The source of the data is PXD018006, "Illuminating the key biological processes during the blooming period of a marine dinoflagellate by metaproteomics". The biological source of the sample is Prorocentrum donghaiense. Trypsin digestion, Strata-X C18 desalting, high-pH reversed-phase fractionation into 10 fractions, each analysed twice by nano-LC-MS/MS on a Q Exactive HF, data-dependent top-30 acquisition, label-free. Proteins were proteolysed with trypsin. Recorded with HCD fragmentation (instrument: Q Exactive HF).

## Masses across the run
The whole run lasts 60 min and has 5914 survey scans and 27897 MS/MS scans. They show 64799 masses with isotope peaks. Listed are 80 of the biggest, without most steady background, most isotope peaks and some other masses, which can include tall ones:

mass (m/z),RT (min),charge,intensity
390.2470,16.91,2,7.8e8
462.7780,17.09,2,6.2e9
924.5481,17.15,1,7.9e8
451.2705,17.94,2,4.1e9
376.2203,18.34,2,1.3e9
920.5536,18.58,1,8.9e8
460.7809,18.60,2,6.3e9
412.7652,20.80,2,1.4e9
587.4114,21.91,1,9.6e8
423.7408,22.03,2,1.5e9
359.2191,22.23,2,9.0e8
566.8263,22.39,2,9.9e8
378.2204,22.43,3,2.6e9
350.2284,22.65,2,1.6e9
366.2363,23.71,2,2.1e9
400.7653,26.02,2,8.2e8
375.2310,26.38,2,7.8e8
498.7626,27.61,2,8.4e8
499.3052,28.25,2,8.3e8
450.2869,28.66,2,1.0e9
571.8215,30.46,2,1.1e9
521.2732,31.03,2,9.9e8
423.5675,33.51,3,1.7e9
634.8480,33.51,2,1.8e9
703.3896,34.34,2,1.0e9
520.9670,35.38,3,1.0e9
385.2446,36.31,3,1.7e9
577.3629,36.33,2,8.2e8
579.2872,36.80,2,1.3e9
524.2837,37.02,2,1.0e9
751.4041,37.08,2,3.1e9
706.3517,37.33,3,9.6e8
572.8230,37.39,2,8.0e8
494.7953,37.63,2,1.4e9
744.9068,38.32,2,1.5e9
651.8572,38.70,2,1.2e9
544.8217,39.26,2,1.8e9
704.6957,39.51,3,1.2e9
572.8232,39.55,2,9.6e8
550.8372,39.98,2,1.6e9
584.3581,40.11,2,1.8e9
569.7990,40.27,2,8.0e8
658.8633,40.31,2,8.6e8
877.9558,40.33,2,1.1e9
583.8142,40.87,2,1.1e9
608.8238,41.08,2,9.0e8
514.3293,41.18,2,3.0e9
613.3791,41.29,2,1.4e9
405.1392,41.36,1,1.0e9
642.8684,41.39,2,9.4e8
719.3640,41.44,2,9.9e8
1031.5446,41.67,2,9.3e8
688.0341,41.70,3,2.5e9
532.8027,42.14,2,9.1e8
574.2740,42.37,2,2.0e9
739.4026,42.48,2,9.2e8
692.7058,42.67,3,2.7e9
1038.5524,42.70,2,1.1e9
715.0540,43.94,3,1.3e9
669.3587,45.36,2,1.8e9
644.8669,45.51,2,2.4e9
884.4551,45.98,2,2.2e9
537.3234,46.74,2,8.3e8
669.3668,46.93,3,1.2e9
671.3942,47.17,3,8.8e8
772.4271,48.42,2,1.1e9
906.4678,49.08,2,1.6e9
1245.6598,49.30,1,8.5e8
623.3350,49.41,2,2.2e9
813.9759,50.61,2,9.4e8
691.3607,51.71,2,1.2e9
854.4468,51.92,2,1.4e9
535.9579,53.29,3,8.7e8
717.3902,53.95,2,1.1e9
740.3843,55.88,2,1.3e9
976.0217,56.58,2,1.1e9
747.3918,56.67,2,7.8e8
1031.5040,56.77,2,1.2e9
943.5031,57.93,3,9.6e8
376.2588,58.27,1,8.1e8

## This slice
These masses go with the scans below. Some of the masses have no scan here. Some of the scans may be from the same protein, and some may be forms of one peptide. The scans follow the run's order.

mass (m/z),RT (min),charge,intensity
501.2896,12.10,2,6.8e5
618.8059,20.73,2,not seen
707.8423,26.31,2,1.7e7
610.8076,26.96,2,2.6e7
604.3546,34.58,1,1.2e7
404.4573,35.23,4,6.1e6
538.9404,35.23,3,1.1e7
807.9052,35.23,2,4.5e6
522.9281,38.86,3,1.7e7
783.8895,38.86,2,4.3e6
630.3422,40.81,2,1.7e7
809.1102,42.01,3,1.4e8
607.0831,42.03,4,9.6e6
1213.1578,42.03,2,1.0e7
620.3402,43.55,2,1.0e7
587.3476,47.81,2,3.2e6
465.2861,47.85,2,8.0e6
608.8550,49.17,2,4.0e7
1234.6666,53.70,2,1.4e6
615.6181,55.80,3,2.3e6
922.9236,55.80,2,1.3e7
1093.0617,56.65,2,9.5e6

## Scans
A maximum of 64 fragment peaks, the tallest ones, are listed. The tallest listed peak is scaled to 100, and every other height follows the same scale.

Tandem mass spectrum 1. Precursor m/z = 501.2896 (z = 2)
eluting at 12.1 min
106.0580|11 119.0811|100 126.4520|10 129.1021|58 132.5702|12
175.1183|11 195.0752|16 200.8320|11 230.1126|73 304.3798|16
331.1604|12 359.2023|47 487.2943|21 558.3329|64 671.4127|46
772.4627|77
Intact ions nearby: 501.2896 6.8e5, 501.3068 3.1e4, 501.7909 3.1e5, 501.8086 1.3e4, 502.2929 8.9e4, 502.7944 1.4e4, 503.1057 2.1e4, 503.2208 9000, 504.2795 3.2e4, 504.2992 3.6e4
Candidate sequences:
  AASTIAAAGLR - 95%
Annotation:
106.0580|11 [none] 119.0811|100 [none] 126.4520|10 [none] 129.1021|58 [none] 132.5702|12 [none]
175.1183|11 [y1+] 195.0752|16 [none] 200.8320|11 [none] 230.1126|73 [b3+] 304.3798|16 [none]
331.1604|12 [b4+] 359.2023|47 [none] 487.2943|21 [y5+] 558.3329|64 [y6+] 671.4127|46 [y7+]
772.4627|77 [y8+]

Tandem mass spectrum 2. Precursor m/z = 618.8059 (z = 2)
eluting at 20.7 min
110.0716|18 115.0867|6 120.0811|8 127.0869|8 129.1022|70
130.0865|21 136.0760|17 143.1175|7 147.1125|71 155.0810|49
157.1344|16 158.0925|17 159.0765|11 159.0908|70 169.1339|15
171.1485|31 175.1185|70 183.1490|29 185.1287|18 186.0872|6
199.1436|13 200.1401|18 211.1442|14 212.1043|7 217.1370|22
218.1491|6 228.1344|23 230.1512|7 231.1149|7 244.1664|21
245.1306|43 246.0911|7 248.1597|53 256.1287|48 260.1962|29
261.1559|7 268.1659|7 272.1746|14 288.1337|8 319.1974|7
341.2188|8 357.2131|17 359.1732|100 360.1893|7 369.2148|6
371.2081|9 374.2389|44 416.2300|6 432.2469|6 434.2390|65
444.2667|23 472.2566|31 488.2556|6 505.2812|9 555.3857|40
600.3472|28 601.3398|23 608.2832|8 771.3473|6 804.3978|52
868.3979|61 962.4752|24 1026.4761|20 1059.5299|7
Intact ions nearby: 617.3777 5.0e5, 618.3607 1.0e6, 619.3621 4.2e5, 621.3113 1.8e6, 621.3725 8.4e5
Candidate sequences:
  LPGTPYQM(ox)SAR - 99%
Annotation:
110.0716|18 [none] 115.0867|6 [none] 120.0811|8 [none] 127.0869|8 [none] 129.1022|70 [none]
130.0865|21 [none] 136.0760|17 [imm Y] 143.1175|7 [none] 147.1125|71 [none] 155.0810|49 [none]
157.1344|16 [none] 158.0925|17 [y1-NH3+] 159.0765|11 [none] 159.0908|70 [none] 169.1339|15 [none]
171.1485|31 [none] 175.1185|70 [y1+] 183.1490|29 [a2+] 185.1287|18 [none] 186.0872|6 [none]
199.1436|13 [none] 200.1401|18 [none] 211.1442|14 [b2+] 212.1043|7 [none] 217.1370|22 [none]
218.1491|6 [none] 228.1344|23 [none] 230.1512|7 [none] 231.1149|7 [none] 244.1664|21 [none]
245.1306|43 [none] 246.0911|7 [none] 248.1597|53 [none] 256.1287|48 [none] 260.1962|29 [none]
261.1559|7 [none] 268.1659|7 [b3+] 272.1746|14 [none] 288.1337|8 [none] 319.1974|7 [none]
341.2188|8 [a4+] 357.2131|17 [none] 359.1732|100 [none] 360.1893|7 [none] 369.2148|6 [b4+]
371.2081|9 [none] 374.2389|44 [none] 416.2300|6 [none] 432.2469|6 [none] 434.2390|65 [none]
444.2667|23 [none] 472.2566|31 [none] 488.2556|6 [none] 505.2812|9 [none] 555.3857|40 [none]
600.3472|28 [none] 601.3398|23 [none] 608.2832|8 [y5+] 771.3473|6 [y6+] 804.3978|52 [y7-CH4SO+]
868.3979|61 [y7+] 962.4752|24 [y9-CH4SO+] 1026.4761|20 [y9+] 1059.5299|7 [y10-CH4SO+]

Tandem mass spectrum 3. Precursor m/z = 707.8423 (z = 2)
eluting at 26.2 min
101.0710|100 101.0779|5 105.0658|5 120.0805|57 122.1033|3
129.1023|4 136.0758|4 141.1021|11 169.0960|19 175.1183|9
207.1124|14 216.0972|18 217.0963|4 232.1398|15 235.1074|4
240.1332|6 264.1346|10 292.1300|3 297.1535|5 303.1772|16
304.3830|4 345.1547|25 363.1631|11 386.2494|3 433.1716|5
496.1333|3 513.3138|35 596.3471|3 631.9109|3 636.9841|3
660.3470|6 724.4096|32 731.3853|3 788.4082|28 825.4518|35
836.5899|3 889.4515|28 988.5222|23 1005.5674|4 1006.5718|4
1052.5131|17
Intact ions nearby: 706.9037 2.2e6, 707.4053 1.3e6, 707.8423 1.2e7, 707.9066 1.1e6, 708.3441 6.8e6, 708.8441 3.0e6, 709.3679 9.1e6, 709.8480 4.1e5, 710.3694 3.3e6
Candidate sequences:
  FSQYTGAM(ox)PLAGR - 99%
Annotation:
101.0710|100 [imm Q] 101.0779|5 [none] 105.0658|5 [none] 120.0805|57 [imm F] 122.1033|3 [none]
129.1023|4 [none] 136.0758|4 [imm Y] 141.1021|11 [none] 169.0960|19 [none] 175.1183|9 [y1+]
207.1124|14 [a2+] 216.0972|18 [internal SQ] 217.0963|4 [b2-H2O+] 232.1398|15 [y2+] 235.1074|4 [b2+]
240.1332|6 [none] 264.1346|10 [internal QY-CO] 292.1300|3 [internal QY] 297.1535|5 [none] 303.1772|16 [y3+]
304.3830|4 [none] 345.1547|25 [b3-H2O+] 363.1631|11 [b3+] 386.2494|3 [none] 433.1716|5 [none]
496.1333|3 [none] 513.3138|35 [y5+] 596.3471|3 [y6-CH4SO+] 631.9109|3 [none] 636.9841|3 [none]
660.3470|6 [y6+] 724.4096|32 [y8-CH4SO+] 731.3853|3 [y7+] 788.4082|28 [y8+] 825.4518|35 [y9-CH4SO+]
836.5899|3 [none] 889.4515|28 [y9+] 988.5222|23 [y10-CH4SO+] 1005.5674|4 [none] 1006.5718|4 [none]
1052.5131|17 [y10+]

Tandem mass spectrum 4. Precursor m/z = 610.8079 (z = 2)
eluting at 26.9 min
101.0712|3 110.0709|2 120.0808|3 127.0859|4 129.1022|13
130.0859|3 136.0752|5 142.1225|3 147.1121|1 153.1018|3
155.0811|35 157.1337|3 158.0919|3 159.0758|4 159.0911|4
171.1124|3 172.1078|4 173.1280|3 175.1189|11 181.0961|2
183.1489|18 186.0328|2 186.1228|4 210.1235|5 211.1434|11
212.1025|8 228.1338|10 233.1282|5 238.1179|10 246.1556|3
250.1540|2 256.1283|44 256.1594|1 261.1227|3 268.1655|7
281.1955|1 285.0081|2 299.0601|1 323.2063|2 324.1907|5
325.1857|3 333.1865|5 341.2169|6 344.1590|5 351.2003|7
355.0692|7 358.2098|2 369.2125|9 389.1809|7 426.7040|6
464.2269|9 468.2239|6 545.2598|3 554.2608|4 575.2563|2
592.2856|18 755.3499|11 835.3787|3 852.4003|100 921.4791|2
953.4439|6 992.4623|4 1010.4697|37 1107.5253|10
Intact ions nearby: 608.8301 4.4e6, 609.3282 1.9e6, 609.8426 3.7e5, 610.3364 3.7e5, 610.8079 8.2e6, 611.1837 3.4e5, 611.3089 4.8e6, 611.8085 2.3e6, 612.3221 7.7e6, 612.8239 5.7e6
Compared with scan 2, the neutral mass is about 16.00 Da lighter. Shared peaks include scan 2's b2+, b3+, b4+ and y1+. Shifted by that mass: scan 2's y5+ to 592.29, y6+ to 755.35, y7+ to 852.40, y9+ to 1010.47.
Candidate sequences:
  LPGTPYQMSAR - 99%
Annotation:
101.0712|3 [imm Q] 110.0709|2 [none] 120.0808|3 [none] 127.0859|4 [internal PG-CO] 129.1022|13 [none]
130.0859|3 [none] 136.0752|5 [imm Y] 142.1225|3 [none] 147.1121|1 [none] 153.1018|3 [none]
155.0811|35 [internal PG] 157.1337|3 [none] 158.0919|3 [y1-NH3+] 159.0758|4 [internal GT] 159.0911|4 [none]
171.1124|3 [none] 172.1078|4 [none] 173.1280|3 [none] 175.1189|11 [y1+] 181.0961|2 [none]
183.1489|18 [a2+] 186.0328|2 [none] 186.1228|4 [none] 210.1235|5 [none] 211.1434|11 [b2+]
212.1025|8 [none] 228.1338|10 [none] 233.1282|5 [internal PY-CO] 238.1179|10 [internal PGT-H2O] 246.1556|3 [y2+]
250.1540|2 [b3-H2O+] 256.1283|44 [internal PGT] 256.1594|1 [none] 261.1227|3 [internal PY] 268.1655|7 [b3+]
281.1955|1 [none] 285.0081|2 [none] 299.0601|1 [none] 323.2063|2 [none] 324.1907|5 [none]
325.1857|3 [none] 333.1865|5 [y3+] 341.2169|6 [a4+] 344.1590|5 [none] 351.2003|7 [b4-H2O+]
355.0692|7 [none] 358.2098|2 [none] 369.2125|9 [b4+] 389.1809|7 [internal PYQ] 426.7040|6 [y7++]
464.2269|9 [y4+] 468.2239|6 [y8-H2O++] 545.2598|3 [y10-H2O++] 554.2608|4 [y10++] 575.2563|2 [y5-NH3+]
592.2856|18 [y5+] 755.3499|11 [y6+] 835.3787|3 [y7-NH3+] 852.4003|100 [y7+] 921.4791|2 [none]
953.4439|6 [y8+] 992.4623|4 [y9-H2O+] 1010.4697|37 [y9+] 1107.5253|10 [y10+]

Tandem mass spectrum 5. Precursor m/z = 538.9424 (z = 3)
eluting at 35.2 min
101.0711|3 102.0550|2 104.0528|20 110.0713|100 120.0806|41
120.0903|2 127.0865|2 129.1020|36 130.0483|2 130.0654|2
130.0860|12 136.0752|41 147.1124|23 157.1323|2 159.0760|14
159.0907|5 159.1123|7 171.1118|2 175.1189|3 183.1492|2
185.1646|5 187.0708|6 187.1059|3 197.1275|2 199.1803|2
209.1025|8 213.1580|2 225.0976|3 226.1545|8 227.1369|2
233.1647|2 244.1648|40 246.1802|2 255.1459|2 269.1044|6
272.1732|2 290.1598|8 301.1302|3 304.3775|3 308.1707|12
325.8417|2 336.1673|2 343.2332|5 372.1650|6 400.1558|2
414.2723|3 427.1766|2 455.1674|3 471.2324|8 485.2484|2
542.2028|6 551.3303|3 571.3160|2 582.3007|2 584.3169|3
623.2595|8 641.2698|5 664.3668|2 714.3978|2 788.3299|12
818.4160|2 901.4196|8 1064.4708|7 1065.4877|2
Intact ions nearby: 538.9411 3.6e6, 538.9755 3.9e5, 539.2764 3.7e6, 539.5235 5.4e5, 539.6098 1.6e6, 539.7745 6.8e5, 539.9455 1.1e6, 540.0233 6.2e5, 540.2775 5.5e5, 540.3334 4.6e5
Candidate sequences:
  DAMHSVFLYHAVPK - 99%
Annotation:
101.0711|3 [none] 102.0550|2 [none] 104.0528|20 [imm M] 110.0713|100 [imm H] 120.0806|41 [imm F]
120.0903|2 [none] 127.0865|2 [none] 129.1020|36 [y1-H2O+] 130.0483|2 [none] 130.0654|2 [none]
130.0860|12 [y1-NH3+] 136.0752|41 [imm Y] 147.1124|23 [y1+] 157.1323|2 [none] 159.0760|14 [a2+]
159.0907|5 [none] 159.1123|7 [internal SV-CO] 171.1118|2 [internal AV] 175.1189|3 [none] 183.1492|2 [none]
185.1646|5 [none] 187.0708|6 [b2+] 187.1059|3 [internal SV] 197.1275|2 [internal VP] 199.1803|2 [none]
209.1025|8 [internal HA] 213.1580|2 [none] 225.0976|3 [internal HS] 226.1545|8 [y2-H2O+] 227.1369|2 [y2-NH3+]
233.1647|2 [none] 244.1648|40 [y2+] 246.1802|2 [none] 255.1459|2 [none] 269.1044|6 [internal MH]
272.1732|2 [none] 290.1598|8 [none] 301.1302|3 [internal YH] 304.3775|3 [none] 308.1707|12 [internal HAV]
325.8417|2 [none] 336.1673|2 [none] 343.2332|5 [y3+] 372.1650|6 [internal YHA] 400.1558|2 [none]
414.2723|3 [y4+] 427.1766|2 [a4+] 455.1674|3 [b4+] 471.2324|8 [internal HSVF] 485.2484|2 [internal LYHA]
542.2028|6 [b5+] 551.3303|3 [y5+] 571.3160|2 [none] 582.3007|2 [none] 584.3169|3 [none]
623.2595|8 [b6-H2O+] 641.2698|5 [b6+] 664.3668|2 [none] 714.3978|2 [y6+] 788.3299|12 [b7+]
818.4160|2 [none] 901.4196|8 [b8+] 1064.4708|7 [b9+] 1065.4877|2 [none]

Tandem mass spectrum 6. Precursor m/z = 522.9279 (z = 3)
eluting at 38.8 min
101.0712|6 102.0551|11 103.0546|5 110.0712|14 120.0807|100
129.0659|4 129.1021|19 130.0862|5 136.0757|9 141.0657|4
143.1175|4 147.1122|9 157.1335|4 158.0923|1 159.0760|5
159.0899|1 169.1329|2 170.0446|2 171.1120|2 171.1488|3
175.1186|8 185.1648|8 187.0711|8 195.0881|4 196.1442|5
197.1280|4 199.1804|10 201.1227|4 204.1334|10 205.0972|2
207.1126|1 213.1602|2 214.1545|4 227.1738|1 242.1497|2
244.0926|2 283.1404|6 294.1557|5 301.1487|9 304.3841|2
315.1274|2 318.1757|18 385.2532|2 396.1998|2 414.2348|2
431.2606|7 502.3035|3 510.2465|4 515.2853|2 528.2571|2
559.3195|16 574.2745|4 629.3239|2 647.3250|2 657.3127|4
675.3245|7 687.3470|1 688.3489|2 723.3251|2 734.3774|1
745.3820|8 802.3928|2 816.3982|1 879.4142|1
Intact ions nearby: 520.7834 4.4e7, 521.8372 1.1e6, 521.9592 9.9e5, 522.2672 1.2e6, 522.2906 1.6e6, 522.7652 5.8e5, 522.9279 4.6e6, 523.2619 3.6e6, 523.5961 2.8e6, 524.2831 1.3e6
Candidate sequences:
  VGHFSFFGEGAINGK - 99%
Annotation:
101.0712|6 [internal GA-CO] 102.0551|11 [imm E] 103.0546|5 [none] 110.0712|14 [imm H] 120.0807|100 [imm F]
129.0659|4 [internal GA] 129.1021|19 [a2+] 130.0862|5 [y1-NH3+] 136.0757|9 [none] 141.0657|4 [none]
143.1175|4 [none] 147.1122|9 [y1+] 157.1335|4 [none] 158.0923|1 [none] 159.0760|5 [internal GE-CO]
159.0899|1 [none] 169.1329|2 [none] 170.0446|2 [none] 171.1120|2 [none] 171.1488|3 [none]
175.1186|8 [none] 185.1648|8 [none] 187.0711|8 [internal GE] 195.0881|4 [internal GH] 196.1442|5 [none]
197.1280|4 [none] 199.1804|10 [none] 201.1227|4 [none] 204.1334|10 [y2+] 205.0972|2 [internal FG]
207.1126|1 [none] 213.1602|2 [none] 214.1545|4 [none] 227.1738|1 [none] 242.1497|2 [internal GAI]
244.0926|2 [internal GEG] 283.1404|6 [none] 294.1557|5 [b3+] 301.1487|9 [y3-NH3+] 304.3841|2 [none]
315.1274|2 [internal GEGA] 318.1757|18 [y3+] 385.2532|2 [none] 396.1998|2 [none] 414.2348|2 [y4-NH3+]
431.2606|7 [y4+] 502.3035|3 [y5+] 510.2465|4 [b5-H2O+] 515.2853|2 [none] 528.2571|2 [b5+]
559.3195|16 [y6+] 574.2745|4 [none] 629.3239|2 [none] 647.3250|2 [a6+] 657.3127|4 [b6-H2O+]
675.3245|7 [b6+] 687.3470|1 [none] 688.3489|2 [none] 723.3251|2 [none] 734.3774|1 [none]
745.3820|8 [y8+] 802.3928|2 [none] 816.3982|1 [none] 879.4142|1 [b8+]

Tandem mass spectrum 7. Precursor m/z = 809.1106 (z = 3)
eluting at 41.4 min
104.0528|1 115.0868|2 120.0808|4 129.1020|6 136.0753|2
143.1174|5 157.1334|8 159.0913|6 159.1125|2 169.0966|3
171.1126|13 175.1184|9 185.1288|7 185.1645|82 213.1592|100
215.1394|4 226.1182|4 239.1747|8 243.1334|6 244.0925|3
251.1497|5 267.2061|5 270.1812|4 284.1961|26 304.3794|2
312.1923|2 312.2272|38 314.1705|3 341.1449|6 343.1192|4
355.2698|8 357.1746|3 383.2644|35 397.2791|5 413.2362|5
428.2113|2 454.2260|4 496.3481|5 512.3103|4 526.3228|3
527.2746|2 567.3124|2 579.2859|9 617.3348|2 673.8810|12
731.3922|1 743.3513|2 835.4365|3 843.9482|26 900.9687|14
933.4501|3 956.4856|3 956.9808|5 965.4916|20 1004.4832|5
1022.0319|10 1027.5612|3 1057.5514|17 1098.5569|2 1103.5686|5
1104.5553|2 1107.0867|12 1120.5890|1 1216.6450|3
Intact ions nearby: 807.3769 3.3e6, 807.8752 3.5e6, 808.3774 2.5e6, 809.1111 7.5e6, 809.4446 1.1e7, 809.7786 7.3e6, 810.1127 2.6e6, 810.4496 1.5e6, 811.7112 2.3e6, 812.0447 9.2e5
Candidate sequences:
  VIVAIENPQDIIVASQRPYGSR - 99%
Annotation:
104.0528|1 [none] 115.0868|2 [none] 120.0808|4 [none] 129.1020|6 [none] 136.0753|2 [imm Y]
143.1174|5 [internal VA-CO] 157.1334|8 [internal AI-CO] 159.0913|6 [none] 159.1125|2 [none] 169.0966|3 [none]
171.1126|13 [internal VA] 175.1184|9 [y1+] 185.1288|7 [internal AI] 185.1645|82 [a2+] 213.1592|100 [b2+]
215.1394|4 [internal IE-CO] 226.1182|4 [internal PQ] 239.1747|8 [none] 243.1334|6 [internal IE] 244.0925|3 [internal EN]
251.1497|5 [none] 267.2061|5 [none] 270.1812|4 [none] 284.1961|26 [internal IVA] 304.3794|2 [none]
312.1923|2 [none] 312.2272|38 [b3+] 314.1705|3 [internal AIE] 341.1449|6 [internal ENP] 343.1192|4 [none]
355.2698|8 [a4+] 357.1746|3 [internal IEN] 383.2644|35 [b4+] 397.2791|5 [internal IVAI] 413.2362|5 [internal VAIE]
428.2113|2 [internal AIEN] 454.2260|4 [internal IENP] 496.3481|5 [b5+] 512.3103|4 [none] 526.3228|3 [none]
527.2746|2 [none] 567.3124|2 [internal PQDII] 579.2859|9 [y5+] 617.3348|2 [y11++] 673.8810|12 [y12++]
731.3922|1 [y13++] 743.3513|2 [none] 835.4365|3 [y15-NH3++] 843.9482|26 [y15++] 900.9687|14 [y16++]
933.4501|3 [y8-NH3+] 956.4856|3 [y17-H2O++] 956.9808|5 [y17-NH3++] 965.4916|20 [y17++] 1004.4832|5 [y9-NH3+]
1022.0319|10 [y18++] 1027.5612|3 [none] 1057.5514|17 [y19++] 1098.5569|2 [none] 1103.5686|5 [none]
1104.5553|2 [none] 1107.0867|12 [y20++] 1120.5890|1 [y10+] 1216.6450|3 [y11-NH3+]

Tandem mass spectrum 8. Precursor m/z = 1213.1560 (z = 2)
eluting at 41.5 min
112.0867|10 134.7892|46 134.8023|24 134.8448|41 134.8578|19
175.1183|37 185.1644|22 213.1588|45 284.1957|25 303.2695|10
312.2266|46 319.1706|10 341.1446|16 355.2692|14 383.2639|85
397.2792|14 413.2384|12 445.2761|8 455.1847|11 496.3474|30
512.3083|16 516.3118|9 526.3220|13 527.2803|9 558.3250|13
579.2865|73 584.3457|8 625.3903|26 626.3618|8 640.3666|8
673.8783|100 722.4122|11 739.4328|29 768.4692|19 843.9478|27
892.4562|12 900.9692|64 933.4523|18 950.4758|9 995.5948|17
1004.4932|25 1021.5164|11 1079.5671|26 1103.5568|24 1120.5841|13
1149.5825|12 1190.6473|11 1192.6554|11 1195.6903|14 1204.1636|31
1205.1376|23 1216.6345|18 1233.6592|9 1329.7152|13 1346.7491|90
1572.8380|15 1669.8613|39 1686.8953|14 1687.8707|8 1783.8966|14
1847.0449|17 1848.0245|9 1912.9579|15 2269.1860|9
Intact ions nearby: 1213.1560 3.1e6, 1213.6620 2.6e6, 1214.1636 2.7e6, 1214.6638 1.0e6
Same neutral mass as scan 7, in a different charge state and at about the same time. The peaks in common include that scan's b4+, b5+, y1+, y5+, y10+, y12++, y15++ and y16++.
Candidate sequences:
  VIVAIENPQDIIVASQRPYGSR - 90%
Annotation:
112.0867|10 [imm R-NH3] 134.7892|46 [none] 134.8023|24 [none] 134.8448|41 [none] 134.8578|19 [none]
175.1183|37 [y1+] 185.1644|22 [a2+] 213.1588|45 [b2+] 284.1957|25 [internal IVA] 303.2695|10 [none]
312.2266|46 [b3+] 319.1706|10 [y3+] 341.1446|16 [internal ENP] 355.2692|14 [a4+] 383.2639|85 [b4+]
397.2792|14 [internal IVAI] 413.2384|12 [internal VAIE] 445.2761|8 [none] 455.1847|11 [internal NPQD] 496.3474|30 [b5+]
512.3083|16 [none] 516.3118|9 [none] 526.3220|13 [none] 527.2803|9 [none] 558.3250|13 [none]
579.2865|73 [y5+] 584.3457|8 [none] 625.3903|26 [b6+] 626.3618|8 [none] 640.3666|8 [none]
673.8783|100 [y12++] 722.4122|11 [b7-NH3+] 739.4328|29 [b7+] 768.4692|19 [none] 843.9478|27 [y15++]
892.4562|12 [y16-NH3++] 900.9692|64 [y16++] 933.4523|18 [y8-NH3+] 950.4758|9 [y8+] 995.5948|17 [none]
1004.4932|25 [y9-NH3+] 1021.5164|11 [y9+] 1079.5671|26 [b10+] 1103.5568|24 [y10-NH3+] 1120.5841|13 [y10+]
1149.5825|12 [none] 1190.6473|11 [none] 1192.6554|11 [b11+] 1195.6903|14 [none] 1204.1636|31 [parent-H2O++]
1205.1376|23 [none] 1216.6345|18 [y11-NH3+] 1233.6592|9 [y11+] 1329.7152|13 [y12-NH3+] 1346.7491|90 [y12+]
1572.8380|15 [none] 1669.8613|39 [y15-NH3+] 1686.8953|14 [y15+] 1687.8707|8 [none] 1783.8966|14 [y16-NH3+]
1847.0449|17 [b17+] 1848.0245|9 [none] 1912.9579|15 [y17-NH3+] 2269.1860|9 [none]

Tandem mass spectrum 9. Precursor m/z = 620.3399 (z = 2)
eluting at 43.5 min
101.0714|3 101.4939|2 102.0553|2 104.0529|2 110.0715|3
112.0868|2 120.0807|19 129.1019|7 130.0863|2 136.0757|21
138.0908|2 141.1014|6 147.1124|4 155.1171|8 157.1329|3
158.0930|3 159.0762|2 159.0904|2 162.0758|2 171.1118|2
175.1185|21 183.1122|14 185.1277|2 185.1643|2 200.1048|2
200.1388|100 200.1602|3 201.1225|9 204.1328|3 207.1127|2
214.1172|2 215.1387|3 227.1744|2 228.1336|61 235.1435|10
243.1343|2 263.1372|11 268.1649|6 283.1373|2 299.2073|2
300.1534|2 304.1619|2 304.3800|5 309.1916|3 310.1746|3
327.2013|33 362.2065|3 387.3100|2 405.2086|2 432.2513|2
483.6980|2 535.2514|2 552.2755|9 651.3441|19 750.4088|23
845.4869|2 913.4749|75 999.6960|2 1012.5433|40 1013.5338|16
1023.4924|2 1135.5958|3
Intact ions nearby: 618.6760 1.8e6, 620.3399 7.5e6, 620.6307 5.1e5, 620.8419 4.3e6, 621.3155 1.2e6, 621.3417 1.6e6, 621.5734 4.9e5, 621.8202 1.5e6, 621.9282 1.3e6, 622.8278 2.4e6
Candidate sequences:
  NLVYVVFTER - 99%
Annotation:
101.0714|3 [none] 101.4939|2 [none] 102.0553|2 [imm E] 104.0529|2 [none] 110.0715|3 [none]
112.0868|2 [imm R-NH3] 120.0807|19 [imm F] 129.1019|7 [none] 130.0863|2 [none] 136.0757|21 [imm Y]
138.0908|2 [none] 141.1014|6 [none] 147.1124|4 [none] 155.1171|8 [none] 157.1329|3 [none]
158.0930|3 [y1-NH3+] 159.0762|2 [none] 159.0904|2 [none] 162.0758|2 [none] 171.1118|2 [none]
175.1185|21 [y1+] 183.1122|14 [none] 185.1277|2 [none] 185.1643|2 [none] 200.1048|2 [none]
200.1388|100 [a2+] 200.1602|3 [none] 201.1225|9 [none] 204.1328|3 [none] 207.1127|2 [none]
214.1172|2 [none] 215.1387|3 [none] 227.1744|2 [none] 228.1336|61 [b2+] 235.1435|10 [internal VY-CO]
243.1343|2 [none] 263.1372|11 [internal VY] 268.1649|6 [none] 283.1373|2 [none] 299.2073|2 [a3+]
300.1534|2 [none] 304.1619|2 [y2+] 304.3800|5 [none] 309.1916|3 [b3-H2O+] 310.1746|3 [b3-NH3+]
327.2013|33 [b3+] 362.2065|3 [internal VYV] 387.3100|2 [none] 405.2086|2 [y3+] 432.2513|2 [none]
483.6980|2 [none] 535.2514|2 [y4-NH3+] 552.2755|9 [y4+] 651.3441|19 [y5+] 750.4088|23 [y6+]
845.4869|2 [none] 913.4749|75 [y7+] 999.6960|2 [none] 1012.5433|40 [y8+] 1013.5338|16 [none]
1023.4924|2 [none] 1135.5958|3 [none]

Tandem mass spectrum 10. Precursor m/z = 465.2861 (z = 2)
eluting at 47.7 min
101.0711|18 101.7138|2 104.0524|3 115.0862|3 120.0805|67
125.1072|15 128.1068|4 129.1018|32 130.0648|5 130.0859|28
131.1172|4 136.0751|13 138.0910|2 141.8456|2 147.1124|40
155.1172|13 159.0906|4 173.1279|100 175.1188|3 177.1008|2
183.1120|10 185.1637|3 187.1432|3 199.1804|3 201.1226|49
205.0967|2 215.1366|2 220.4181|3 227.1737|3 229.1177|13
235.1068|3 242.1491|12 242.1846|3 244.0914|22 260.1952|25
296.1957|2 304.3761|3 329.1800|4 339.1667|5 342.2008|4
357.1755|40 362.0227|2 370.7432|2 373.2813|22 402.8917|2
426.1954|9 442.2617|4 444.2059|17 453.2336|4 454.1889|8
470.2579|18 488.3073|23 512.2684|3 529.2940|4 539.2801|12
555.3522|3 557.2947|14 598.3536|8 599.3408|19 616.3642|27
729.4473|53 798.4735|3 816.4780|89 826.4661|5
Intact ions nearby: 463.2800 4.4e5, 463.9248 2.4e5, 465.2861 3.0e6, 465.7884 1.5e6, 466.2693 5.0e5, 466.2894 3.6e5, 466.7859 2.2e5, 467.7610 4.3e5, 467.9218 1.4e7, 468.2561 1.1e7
Candidate sequences:
  LSLQDLLK - 99%
Annotation:
101.0711|18 [imm Q] 101.7138|2 [none] 104.0524|3 [none] 115.0862|3 [none] 120.0805|67 [none]
125.1072|15 [none] 128.1068|4 [none] 129.1018|32 [y1-H2O+] 130.0648|5 [none] 130.0859|28 [y1-NH3+]
131.1172|4 [none] 136.0751|13 [none] 138.0910|2 [none] 141.8456|2 [none] 147.1124|40 [y1+]
155.1172|13 [none] 159.0906|4 [none] 173.1279|100 [a2+] 175.1188|3 [none] 177.1008|2 [none]
183.1120|10 [b2-H2O+] 185.1637|3 [none] 187.1432|3 [none] 199.1804|3 [internal LL-CO] 201.1226|49 [b2+]
205.0967|2 [none] 215.1366|2 [none] 220.4181|3 [none] 227.1737|3 [internal LL] 229.1177|13 [internal DL]
235.1068|3 [none] 242.1491|12 [internal LQ] 242.1846|3 [y2-H2O+] 244.0914|22 [internal QD] 260.1952|25 [y2+]
296.1957|2 [b3-H2O+] 304.3761|3 [none] 329.1800|4 [internal SLQ] 339.1667|5 [none] 342.2008|4 [internal DLL]
357.1755|40 [internal LQD] 362.0227|2 [none] 370.7432|2 [none] 373.2813|22 [y3+] 402.8917|2 [none]
426.1954|9 [none] 442.2617|4 [b4+] 444.2059|17 [internal SLQD] 453.2336|4 [none] 454.1889|8 [none]
470.2579|18 [internal LQDL] 488.3073|23 [y4+] 512.2684|3 [none] 529.2940|4 [a5+] 539.2801|12 [b5-H2O+]
555.3522|3 [none] 557.2947|14 [b5+] 598.3536|8 [y5-H2O+] 599.3408|19 [y5-NH3+] 616.3642|27 [y5+]
729.4473|53 [y6+] 798.4735|3 [y7-H2O+] 816.4780|89 [y7+] 826.4661|5 [none]

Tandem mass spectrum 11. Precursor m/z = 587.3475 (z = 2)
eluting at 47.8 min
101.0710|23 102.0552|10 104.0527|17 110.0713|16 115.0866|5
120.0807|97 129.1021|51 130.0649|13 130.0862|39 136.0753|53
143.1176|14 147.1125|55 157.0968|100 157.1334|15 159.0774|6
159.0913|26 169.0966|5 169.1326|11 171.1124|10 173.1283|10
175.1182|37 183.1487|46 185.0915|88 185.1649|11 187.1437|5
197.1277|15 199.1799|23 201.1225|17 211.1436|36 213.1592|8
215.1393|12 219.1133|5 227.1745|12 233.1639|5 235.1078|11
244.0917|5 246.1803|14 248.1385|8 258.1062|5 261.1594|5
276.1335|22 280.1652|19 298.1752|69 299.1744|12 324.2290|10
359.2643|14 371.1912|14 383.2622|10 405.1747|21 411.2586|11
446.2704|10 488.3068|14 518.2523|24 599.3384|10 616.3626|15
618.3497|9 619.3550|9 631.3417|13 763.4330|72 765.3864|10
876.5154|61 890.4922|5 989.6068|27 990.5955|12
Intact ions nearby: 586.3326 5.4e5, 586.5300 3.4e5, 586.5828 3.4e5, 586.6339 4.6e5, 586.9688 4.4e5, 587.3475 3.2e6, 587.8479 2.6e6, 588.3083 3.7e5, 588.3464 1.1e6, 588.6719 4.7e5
Candidate sequences:
  SPLLFQELVK - 99%
Annotation:
101.0710|23 [imm Q] 102.0552|10 [imm E] 104.0527|17 [none] 110.0713|16 [none] 115.0866|5 [none]
120.0807|97 [imm F] 129.1021|51 [y1-H2O+] 130.0649|13 [none] 130.0862|39 [y1-NH3+] 136.0753|53 [none]
143.1176|14 [none] 147.1125|55 [y1+] 157.0968|100 [a2+] 157.1334|15 [none] 159.0774|6 [none]
159.0913|26 [none] 169.0966|5 [none] 169.1326|11 [none] 171.1124|10 [none] 173.1283|10 [none]
175.1182|37 [none] 183.1487|46 [internal PL-CO] 185.0915|88 [b2+] 185.1649|11 [internal LV-CO] 187.1437|5 [none]
197.1277|15 [none] 199.1799|23 [internal LL-CO] 201.1225|17 [none] 211.1436|36 [internal PL] 213.1592|8 [internal LV]
215.1393|12 [none] 219.1133|5 [none] 227.1745|12 [internal LL] 233.1639|5 [internal LF-CO] 235.1078|11 [none]
244.0917|5 [none] 246.1803|14 [y2+] 248.1385|8 [internal FQ-CO] 258.1062|5 [internal QE] 261.1594|5 [internal LF]
276.1335|22 [internal FQ] 280.1652|19 [b3-H2O+] 298.1752|69 [b3+] 299.1744|12 [none] 324.2290|10 [internal PLL]
359.2643|14 [y3+] 371.1912|14 [internal QEL] 383.2622|10 [a4+] 405.1747|21 [internal FQE] 411.2586|11 [b4+]
446.2704|10 [none] 488.3068|14 [y4+] 518.2523|24 [none] 599.3384|10 [y5-NH3+] 616.3626|15 [y5+]
618.3497|9 [none] 619.3550|9 [none] 631.3417|13 [none] 763.4330|72 [y6+] 765.3864|10 [none]
876.5154|61 [y7+] 890.4922|5 [none] 989.6068|27 [y8+] 990.5955|12 [none]

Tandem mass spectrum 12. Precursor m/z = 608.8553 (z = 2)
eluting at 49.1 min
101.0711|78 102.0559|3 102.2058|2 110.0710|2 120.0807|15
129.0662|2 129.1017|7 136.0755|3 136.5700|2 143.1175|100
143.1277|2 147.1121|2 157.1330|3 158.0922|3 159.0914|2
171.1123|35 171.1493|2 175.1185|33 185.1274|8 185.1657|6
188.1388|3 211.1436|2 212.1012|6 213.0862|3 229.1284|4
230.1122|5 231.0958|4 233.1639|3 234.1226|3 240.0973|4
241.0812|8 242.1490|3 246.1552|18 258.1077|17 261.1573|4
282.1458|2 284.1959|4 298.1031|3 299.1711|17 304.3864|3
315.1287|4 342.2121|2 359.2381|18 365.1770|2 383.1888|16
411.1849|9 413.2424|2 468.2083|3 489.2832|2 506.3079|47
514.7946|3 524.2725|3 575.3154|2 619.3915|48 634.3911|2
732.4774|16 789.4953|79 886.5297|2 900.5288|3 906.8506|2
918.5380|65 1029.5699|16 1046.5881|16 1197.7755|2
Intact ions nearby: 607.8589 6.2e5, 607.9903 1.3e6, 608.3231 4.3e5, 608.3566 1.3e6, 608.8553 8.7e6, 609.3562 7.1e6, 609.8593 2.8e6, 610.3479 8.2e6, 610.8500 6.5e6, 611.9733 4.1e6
Candidate sequences:
  GLQEGLLFLAR - 99%
Annotation:
101.0711|78 [imm Q] 102.0559|3 [imm E] 102.2058|2 [none] 110.0710|2 [none] 120.0807|15 [imm F]
129.0662|2 [none] 129.1017|7 [none] 136.0755|3 [none] 136.5700|2 [none] 143.1175|100 [a2+]
143.1277|2 [none] 147.1121|2 [none] 157.1330|3 [internal LA-CO] 158.0922|3 [y1-NH3+] 159.0914|2 [none]
171.1123|35 [b2+] 171.1493|2 [none] 175.1185|33 [y1+] 185.1274|8 [internal LA] 185.1657|6 [none]
188.1388|3 [none] 211.1436|2 [none] 212.1012|6 [none] 213.0862|3 [none] 229.1284|4 [y2-NH3+]
230.1122|5 [internal QE-CO] 231.0958|4 [none] 233.1639|3 [internal LF-CO] 234.1226|3 [none] 240.0973|4 [internal QE-H2O]
241.0812|8 [none] 242.1490|3 [internal LQ] 246.1552|18 [y2+] 258.1077|17 [internal QE] 261.1573|4 [internal LF]
282.1458|2 [b3-NH3+] 284.1959|4 [internal GLL] 298.1031|3 [none] 299.1711|17 [b3+] 304.3864|3 [none]
315.1287|4 [internal QEG] 342.2121|2 [y3-NH3+] 359.2381|18 [y3+] 365.1770|2 [none] 383.1888|16 [none]
411.1849|9 [b4-NH3+] 413.2424|2 [none] 468.2083|3 [b5-NH3+] 489.2832|2 [y4-NH3+] 506.3079|47 [y4+]
514.7946|3 [y9-H2O++] 524.2725|3 [none] 575.3154|2 [none] 619.3915|48 [y5+] 634.3911|2 [none]
732.4774|16 [y6+] 789.4953|79 [y7+] 886.5297|2 [none] 900.5288|3 [y8-H2O+] 906.8506|2 [none]
918.5380|65 [y8+] 1029.5699|16 [y9-NH3+] 1046.5881|16 [y9+] 1197.7755|2 [none]

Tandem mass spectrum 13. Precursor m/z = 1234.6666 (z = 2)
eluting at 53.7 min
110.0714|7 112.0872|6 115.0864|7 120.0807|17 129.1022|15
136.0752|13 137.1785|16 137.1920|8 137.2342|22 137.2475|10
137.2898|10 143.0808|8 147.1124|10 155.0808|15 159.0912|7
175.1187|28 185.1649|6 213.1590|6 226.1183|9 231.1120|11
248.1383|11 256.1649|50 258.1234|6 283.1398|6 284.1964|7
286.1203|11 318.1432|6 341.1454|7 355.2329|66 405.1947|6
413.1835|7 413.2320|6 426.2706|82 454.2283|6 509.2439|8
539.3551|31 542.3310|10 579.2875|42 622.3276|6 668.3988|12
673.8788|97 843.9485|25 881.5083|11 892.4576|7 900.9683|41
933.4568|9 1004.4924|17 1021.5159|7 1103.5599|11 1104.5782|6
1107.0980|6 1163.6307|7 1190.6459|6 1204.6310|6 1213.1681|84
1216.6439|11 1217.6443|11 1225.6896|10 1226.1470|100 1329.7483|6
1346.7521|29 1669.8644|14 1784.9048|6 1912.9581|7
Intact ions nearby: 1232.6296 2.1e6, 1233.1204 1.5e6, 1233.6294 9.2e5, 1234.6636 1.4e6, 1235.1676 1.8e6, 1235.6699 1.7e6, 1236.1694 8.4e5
Relative to scan 7, the neutral mass is about 43.01 Da heavier. The peaks in common include that scan's y1+, y5+, y12++, y15++ and y16++. Shifted by that mass: scan 7's b2+ to 256.16, b3+ to 355.23, b4+ to 426.27, b5+ to 539.36.
Candidate sequences:
  (carb)-VIVAIENPQDIIVASQRPYGSR - 90%
Annotation:
110.0714|7 [none] 112.0872|6 [imm R-NH3] 115.0864|7 [a1+] 120.0807|17 [none] 129.1022|15 [none]
136.0752|13 [imm Y] 137.1785|16 [none] 137.1920|8 [none] 137.2342|22 [none] 137.2475|10 [none]
137.2898|10 [none] 143.0808|8 [b1+] 147.1124|10 [none] 155.0808|15 [none] 159.0912|7 [none]
175.1187|28 [y1+] 185.1649|6 [internal IV-CO] 213.1590|6 [internal IV] 226.1183|9 [internal PQ] 231.1120|11 [none]
248.1383|11 [none] 256.1649|50 [b2+] 258.1234|6 [none] 283.1398|6 [none] 284.1964|7 [internal IVA]
286.1203|11 [none] 318.1432|6 [internal PYG] 341.1454|7 [internal ENP] 355.2329|66 [b3+] 405.1947|6 [none]
413.1835|7 [none] 413.2320|6 [none] 426.2706|82 [b4+] 454.2283|6 [internal IENP] 509.2439|8 [none]
539.3551|31 [b5+] 542.3310|10 [none] 579.2875|42 [y5+] 622.3276|6 [none] 668.3988|12 [b6+]
673.8788|97 [y12++] 843.9485|25 [y15++] 881.5083|11 [none] 892.4576|7 [y16-NH3++] 900.9683|41 [y16++]
933.4568|9 [y8-NH3+] 1004.4924|17 [y9-NH3+] 1021.5159|7 [y9+] 1103.5599|11 [y10-NH3+] 1104.5782|6 [none]
1107.0980|6 [none] 1163.6307|7 [y21++] 1190.6459|6 [none] 1204.6310|6 [none] 1213.1681|84 [none]
1216.6439|11 [y11-NH3+] 1217.6443|11 [b11-H2O+] 1225.6896|10 [none] 1226.1470|100 [parent-NH3++] 1329.7483|6 [none]
1346.7521|29 [y12+] 1669.8644|14 [y15-NH3+] 1784.9048|6 [none] 1912.9581|7 [y17-NH3+]

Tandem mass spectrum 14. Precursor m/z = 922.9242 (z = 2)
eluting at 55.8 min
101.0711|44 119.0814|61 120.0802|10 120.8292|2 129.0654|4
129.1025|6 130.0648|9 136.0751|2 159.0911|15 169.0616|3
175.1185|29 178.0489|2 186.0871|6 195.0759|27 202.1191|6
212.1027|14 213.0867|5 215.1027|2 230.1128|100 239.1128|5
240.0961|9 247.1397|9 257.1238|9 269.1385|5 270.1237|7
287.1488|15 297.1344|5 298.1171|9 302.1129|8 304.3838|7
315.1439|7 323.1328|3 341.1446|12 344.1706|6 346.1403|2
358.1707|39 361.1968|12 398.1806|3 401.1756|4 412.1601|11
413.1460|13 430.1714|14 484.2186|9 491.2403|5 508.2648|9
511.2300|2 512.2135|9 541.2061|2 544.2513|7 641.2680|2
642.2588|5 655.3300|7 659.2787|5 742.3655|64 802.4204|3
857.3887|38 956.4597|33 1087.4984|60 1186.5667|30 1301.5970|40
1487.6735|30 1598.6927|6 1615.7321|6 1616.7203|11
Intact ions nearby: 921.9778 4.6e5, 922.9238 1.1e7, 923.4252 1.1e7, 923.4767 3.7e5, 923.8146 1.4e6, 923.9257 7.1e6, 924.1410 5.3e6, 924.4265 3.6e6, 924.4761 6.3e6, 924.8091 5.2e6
Candidate sequences:
  TQQWDVMVDSFFWR - 99%
Annotation:
101.0711|44 [imm Q] 119.0814|61 [none] 120.0802|10 [imm F] 120.8292|2 [none] 129.0654|4 [none]
129.1025|6 [none] 130.0648|9 [none] 136.0751|2 [none] 159.0911|15 [imm W] 169.0616|3 [none]
175.1185|29 [y1+] 178.0489|2 [none] 186.0871|6 [none] 195.0759|27 [none] 202.1191|6 [a2+]
212.1027|14 [b2-H2O+] 213.0867|5 [b2-NH3+] 215.1027|2 [internal DV] 230.1128|100 [b2+] 239.1128|5 [none]
240.0961|9 [none] 247.1397|9 [none] 257.1238|9 [internal QQ] 269.1385|5 [none] 270.1237|7 [none]
287.1488|15 [internal QW-CO] 297.1344|5 [none] 298.1171|9 [none] 302.1129|8 [internal WD] 304.3838|7 [none]
315.1439|7 [internal QW] 323.1328|3 [none] 341.1446|12 [b3-NH3+] 344.1706|6 [y2-NH3+] 346.1403|2 [internal DVM]
358.1707|39 [b3+] 361.1968|12 [y2+] 398.1806|3 [none] 401.1756|4 [none] 412.1601|11 [none]
413.1460|13 [none] 430.1714|14 [internal QWD] 484.2186|9 [none] 491.2403|5 [y3-NH3+] 508.2648|9 [y3+]
511.2300|2 [none] 512.2135|9 [none] 541.2061|2 [none] 544.2513|7 [b4+] 641.2680|2 [b5-H2O+]
642.2588|5 [none] 655.3300|7 [y4+] 659.2787|5 [b5+] 742.3655|64 [y5+] 802.4204|3 [none]
857.3887|38 [y6+] 956.4597|33 [y7+] 1087.4984|60 [y8+] 1186.5667|30 [y9+] 1301.5970|40 [y10+]
1487.6735|30 [y11+] 1598.6927|6 [y12-NH3+] 1615.7321|6 [y12+] 1616.7203|11 [none]

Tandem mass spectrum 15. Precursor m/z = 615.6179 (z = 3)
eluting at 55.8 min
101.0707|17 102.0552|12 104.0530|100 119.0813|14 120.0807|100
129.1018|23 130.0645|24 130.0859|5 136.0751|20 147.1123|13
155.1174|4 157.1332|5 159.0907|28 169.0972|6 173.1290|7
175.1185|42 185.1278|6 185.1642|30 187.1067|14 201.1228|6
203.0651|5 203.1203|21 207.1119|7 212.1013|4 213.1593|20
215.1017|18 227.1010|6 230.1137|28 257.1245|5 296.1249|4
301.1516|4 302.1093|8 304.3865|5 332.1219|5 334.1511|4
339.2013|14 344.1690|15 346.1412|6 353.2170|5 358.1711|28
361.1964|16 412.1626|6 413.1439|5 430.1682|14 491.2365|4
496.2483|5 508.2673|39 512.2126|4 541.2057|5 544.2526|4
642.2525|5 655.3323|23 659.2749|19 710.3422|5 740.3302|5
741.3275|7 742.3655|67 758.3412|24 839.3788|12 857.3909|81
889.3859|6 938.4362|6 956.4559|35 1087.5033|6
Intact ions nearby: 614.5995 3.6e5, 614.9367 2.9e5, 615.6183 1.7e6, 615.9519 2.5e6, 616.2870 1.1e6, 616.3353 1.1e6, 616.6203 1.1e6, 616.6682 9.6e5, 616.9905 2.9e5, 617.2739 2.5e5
The same neutral mass as scan 14, at another charge and at about the same time. The peaks in common include scan 14's y1+, y2+, y3+, y4+, y5+, y6+, y7+ and y8+.
Candidate sequences:
  TQQWDVMVDSFFWR - 99%
Annotation:
101.0707|17 [imm Q] 102.0552|12 [none] 104.0530|100 [imm M] 119.0813|14 [none] 120.0807|100 [imm F]
129.1018|23 [none] 130.0645|24 [none] 130.0859|5 [none] 136.0751|20 [none] 147.1123|13 [none]
155.1174|4 [none] 157.1332|5 [none] 159.0907|28 [imm W] 169.0972|6 [none] 173.1290|7 [none]
175.1185|42 [y1+] 185.1278|6 [none] 185.1642|30 [none] 187.1067|14 [internal DV-CO] 201.1228|6 [none]
203.0651|5 [internal DS] 203.1203|21 [none] 207.1119|7 [none] 212.1013|4 [b2-H2O+] 213.1593|20 [none]
215.1017|18 [internal DV] 227.1010|6 [none] 230.1137|28 [b2+] 257.1245|5 [internal QQ] 296.1249|4 [none]
301.1516|4 [none] 302.1093|8 [none] 304.3865|5 [none] 332.1219|5 [none] 334.1511|4 [internal FW]
339.2013|14 [none] 344.1690|15 [y2-NH3+] 346.1412|6 [internal DVM] 353.2170|5 [none] 358.1711|28 [b3+]
361.1964|16 [y2+] 412.1626|6 [none] 413.1439|5 [none] 430.1682|14 [internal QWD] 491.2365|4 [y3-NH3+]
496.2483|5 [none] 508.2673|39 [y3+] 512.2126|4 [none] 541.2057|5 [none] 544.2526|4 [b4+]
642.2525|5 [b5-NH3+] 655.3323|23 [y4+] 659.2749|19 [b5+] 710.3422|5 [none] 740.3302|5 [b6-H2O+]
741.3275|7 [b6-NH3+] 742.3655|67 [y5+] 758.3412|24 [b6+] 839.3788|12 [y6-H2O+] 857.3909|81 [y6+]
889.3859|6 [b7+] 938.4362|6 [y7-H2O+] 956.4559|35 [y7+] 1087.5033|6 [y8+]

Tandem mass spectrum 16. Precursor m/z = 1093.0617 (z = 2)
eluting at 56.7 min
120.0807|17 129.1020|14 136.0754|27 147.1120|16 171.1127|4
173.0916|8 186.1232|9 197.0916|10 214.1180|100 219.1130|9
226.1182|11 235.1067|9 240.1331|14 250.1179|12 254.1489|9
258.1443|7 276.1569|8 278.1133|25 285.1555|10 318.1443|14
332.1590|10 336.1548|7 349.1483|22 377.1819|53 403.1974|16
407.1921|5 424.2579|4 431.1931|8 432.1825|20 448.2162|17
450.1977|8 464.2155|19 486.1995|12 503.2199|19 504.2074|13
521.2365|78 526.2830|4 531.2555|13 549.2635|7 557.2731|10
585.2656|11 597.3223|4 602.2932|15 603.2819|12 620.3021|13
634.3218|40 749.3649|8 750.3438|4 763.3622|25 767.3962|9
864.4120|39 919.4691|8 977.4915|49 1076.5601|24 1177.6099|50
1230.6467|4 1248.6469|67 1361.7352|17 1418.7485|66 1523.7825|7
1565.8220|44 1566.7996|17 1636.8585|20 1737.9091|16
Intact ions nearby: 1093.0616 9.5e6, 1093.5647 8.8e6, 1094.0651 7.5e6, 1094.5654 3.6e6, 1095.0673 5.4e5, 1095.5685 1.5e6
Candidate sequences:
  VNYATAFGLATVLTEIGGMEK - 99%
Annotation:
120.0807|17 [imm F] 129.1020|14 [y1-H2O+] 136.0754|27 [imm Y] 147.1120|16 [y1+] 171.1127|4 [internal GL]
173.0916|8 [internal AT] 186.1232|9 [a2+] 197.0916|10 [b2-NH3+] 214.1180|100 [b2+] 219.1130|9 [internal AF]
226.1182|11 [none] 235.1067|9 [internal YA] 240.1331|14 [none] 250.1179|12 [internal NY-CO] 254.1489|9 [none]
258.1443|7 [y2-H2O+] 276.1569|8 [y2+] 278.1133|25 [internal NY] 285.1555|10 [none] 318.1443|14 [internal YAT-H2O]
332.1590|10 [none] 336.1548|7 [internal YAT] 349.1483|22 [internal NYA] 377.1819|53 [b3+] 403.1974|16 [none]
407.1921|5 [y3+] 424.2579|4 [none] 431.1931|8 [b4-NH3+] 432.1825|20 [none] 448.2162|17 [b4+]
450.1977|8 [internal NYAT] 464.2155|19 [y4+] 486.1995|12 [none] 503.2199|19 [y5-H2O+] 504.2074|13 [y5-NH3+]
521.2365|78 [y5+] 526.2830|4 [none] 531.2555|13 [b5-H2O+] 549.2635|7 [b5+] 557.2731|10 [none]
585.2656|11 [none] 597.3223|4 [none] 602.2932|15 [b6-H2O+] 603.2819|12 [b6-NH3+] 620.3021|13 [b6+]
634.3218|40 [y6+] 749.3649|8 [b7-H2O+] 750.3438|4 [b7-NH3+] 763.3622|25 [y7+] 767.3962|9 [none]
864.4120|39 [y8+] 919.4691|8 [b9-H2O+] 977.4915|49 [y9+] 1076.5601|24 [y10+] 1177.6099|50 [y11+]
1230.6467|4 [y12-H2O+] 1248.6469|67 [y12+] 1361.7352|17 [y13+] 1418.7485|66 [y14+] 1523.7825|7 [none]
1565.8220|44 [y15+] 1566.7996|17 [none] 1636.8585|20 [y16+] 1737.9091|16 [y17+]

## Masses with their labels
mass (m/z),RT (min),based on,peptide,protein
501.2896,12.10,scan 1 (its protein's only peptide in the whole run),AASTIAAAGLR,DNA polymerase delta catalytic subunit (A0ABN9WDY8) (rests on one peptide)
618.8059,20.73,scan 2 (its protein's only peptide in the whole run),LPGTPYQM(ox)SAR,Kinetochore protein SPC25 (A0ABN9X7J2) (rests on one peptide)
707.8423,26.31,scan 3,FSQYTGAM(ox)PLAGR,40S ribosomal protein SA (A0ABN9R2S4)
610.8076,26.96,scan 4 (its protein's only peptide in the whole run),LPGTPYQMSAR,Kinetochore protein SPC25 (A0ABN9X7J2) (rests on one peptide)
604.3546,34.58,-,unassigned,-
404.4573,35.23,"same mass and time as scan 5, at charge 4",DAMHSVFLYHAVPK,methionine synthase (A0ABN9V5N9)
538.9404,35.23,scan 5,DAMHSVFLYHAVPK,methionine synthase (A0ABN9V5N9)
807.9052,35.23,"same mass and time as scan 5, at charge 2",DAMHSVFLYHAVPK,methionine synthase (A0ABN9V5N9)
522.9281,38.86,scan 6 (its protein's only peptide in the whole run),VGHFSFFGEGAINGK,Thiamine pyrimidine synthase (A0ABN9QEF1) (rests on one peptide)
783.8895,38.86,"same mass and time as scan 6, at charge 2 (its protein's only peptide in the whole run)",VGHFSFFGEGAINGK,Thiamine pyrimidine synthase (A0ABN9QEF1) (rests on one peptide)
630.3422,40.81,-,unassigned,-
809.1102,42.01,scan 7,VIVAIENPQDIIVASQRPYGSR,40S ribosomal protein SA (A0ABN9R2S4)
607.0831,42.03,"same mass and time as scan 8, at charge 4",VIVAIENPQDIIVASQRPYGSR,40S ribosomal protein SA (A0ABN9R2S4)
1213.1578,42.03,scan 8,VIVAIENPQDIIVASQRPYGSR,40S ribosomal protein SA (A0ABN9R2S4)
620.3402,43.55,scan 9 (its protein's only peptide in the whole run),NLVYVVFTER,Uncharacterized protein (A0ABN9R9G7) (rests on one peptide)
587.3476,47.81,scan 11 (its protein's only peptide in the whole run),SPLLFQELVK,Carrier domain-containing protein (A0ABN9XZ40) (rests on one peptide)
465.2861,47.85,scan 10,LSLQDLLK,methionine synthase (A0ABN9V5N9)
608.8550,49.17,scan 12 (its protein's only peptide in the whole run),GLQEGLLFLAR,RNA helicase (A0ABN9X6U5) (rests on one peptide)
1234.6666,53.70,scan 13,(carb)-VIVAIENPQDIIVASQRPYGSR,40S ribosomal protein SA (A0ABN9R2S4)
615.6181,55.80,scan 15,TQQWDVMVDSFFWR,40S ribosomal protein SA (A0ABN9R2S4)
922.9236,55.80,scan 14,TQQWDVMVDSFFWR,40S ribosomal protein SA (A0ABN9R2S4)
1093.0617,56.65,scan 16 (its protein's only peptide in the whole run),VNYATAFGLATVLTEIGGMEK,Tetratricopeptide repeat protein (A0ABN9V7T8) (rests on one peptide)

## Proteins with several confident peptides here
- Scans 3, 7, 8, 13, 14 and 15: 3 peptides of 40S ribosomal protein SA (PCOR1329_LOCUS17109, A0ABN9R2S4, Prorocentrum cordatum). These scans cover residues 557-578, 583-595 and 685-698 of its 766 residues.
- Scans 5 and 10: 2 peptides of methionine synthase (PCOR1329_LOCUS54712, A0ABN9V5N9, Prorocentrum cordatum). These scans cover residues 662-675 and 2686-2693 of its 2797 residues.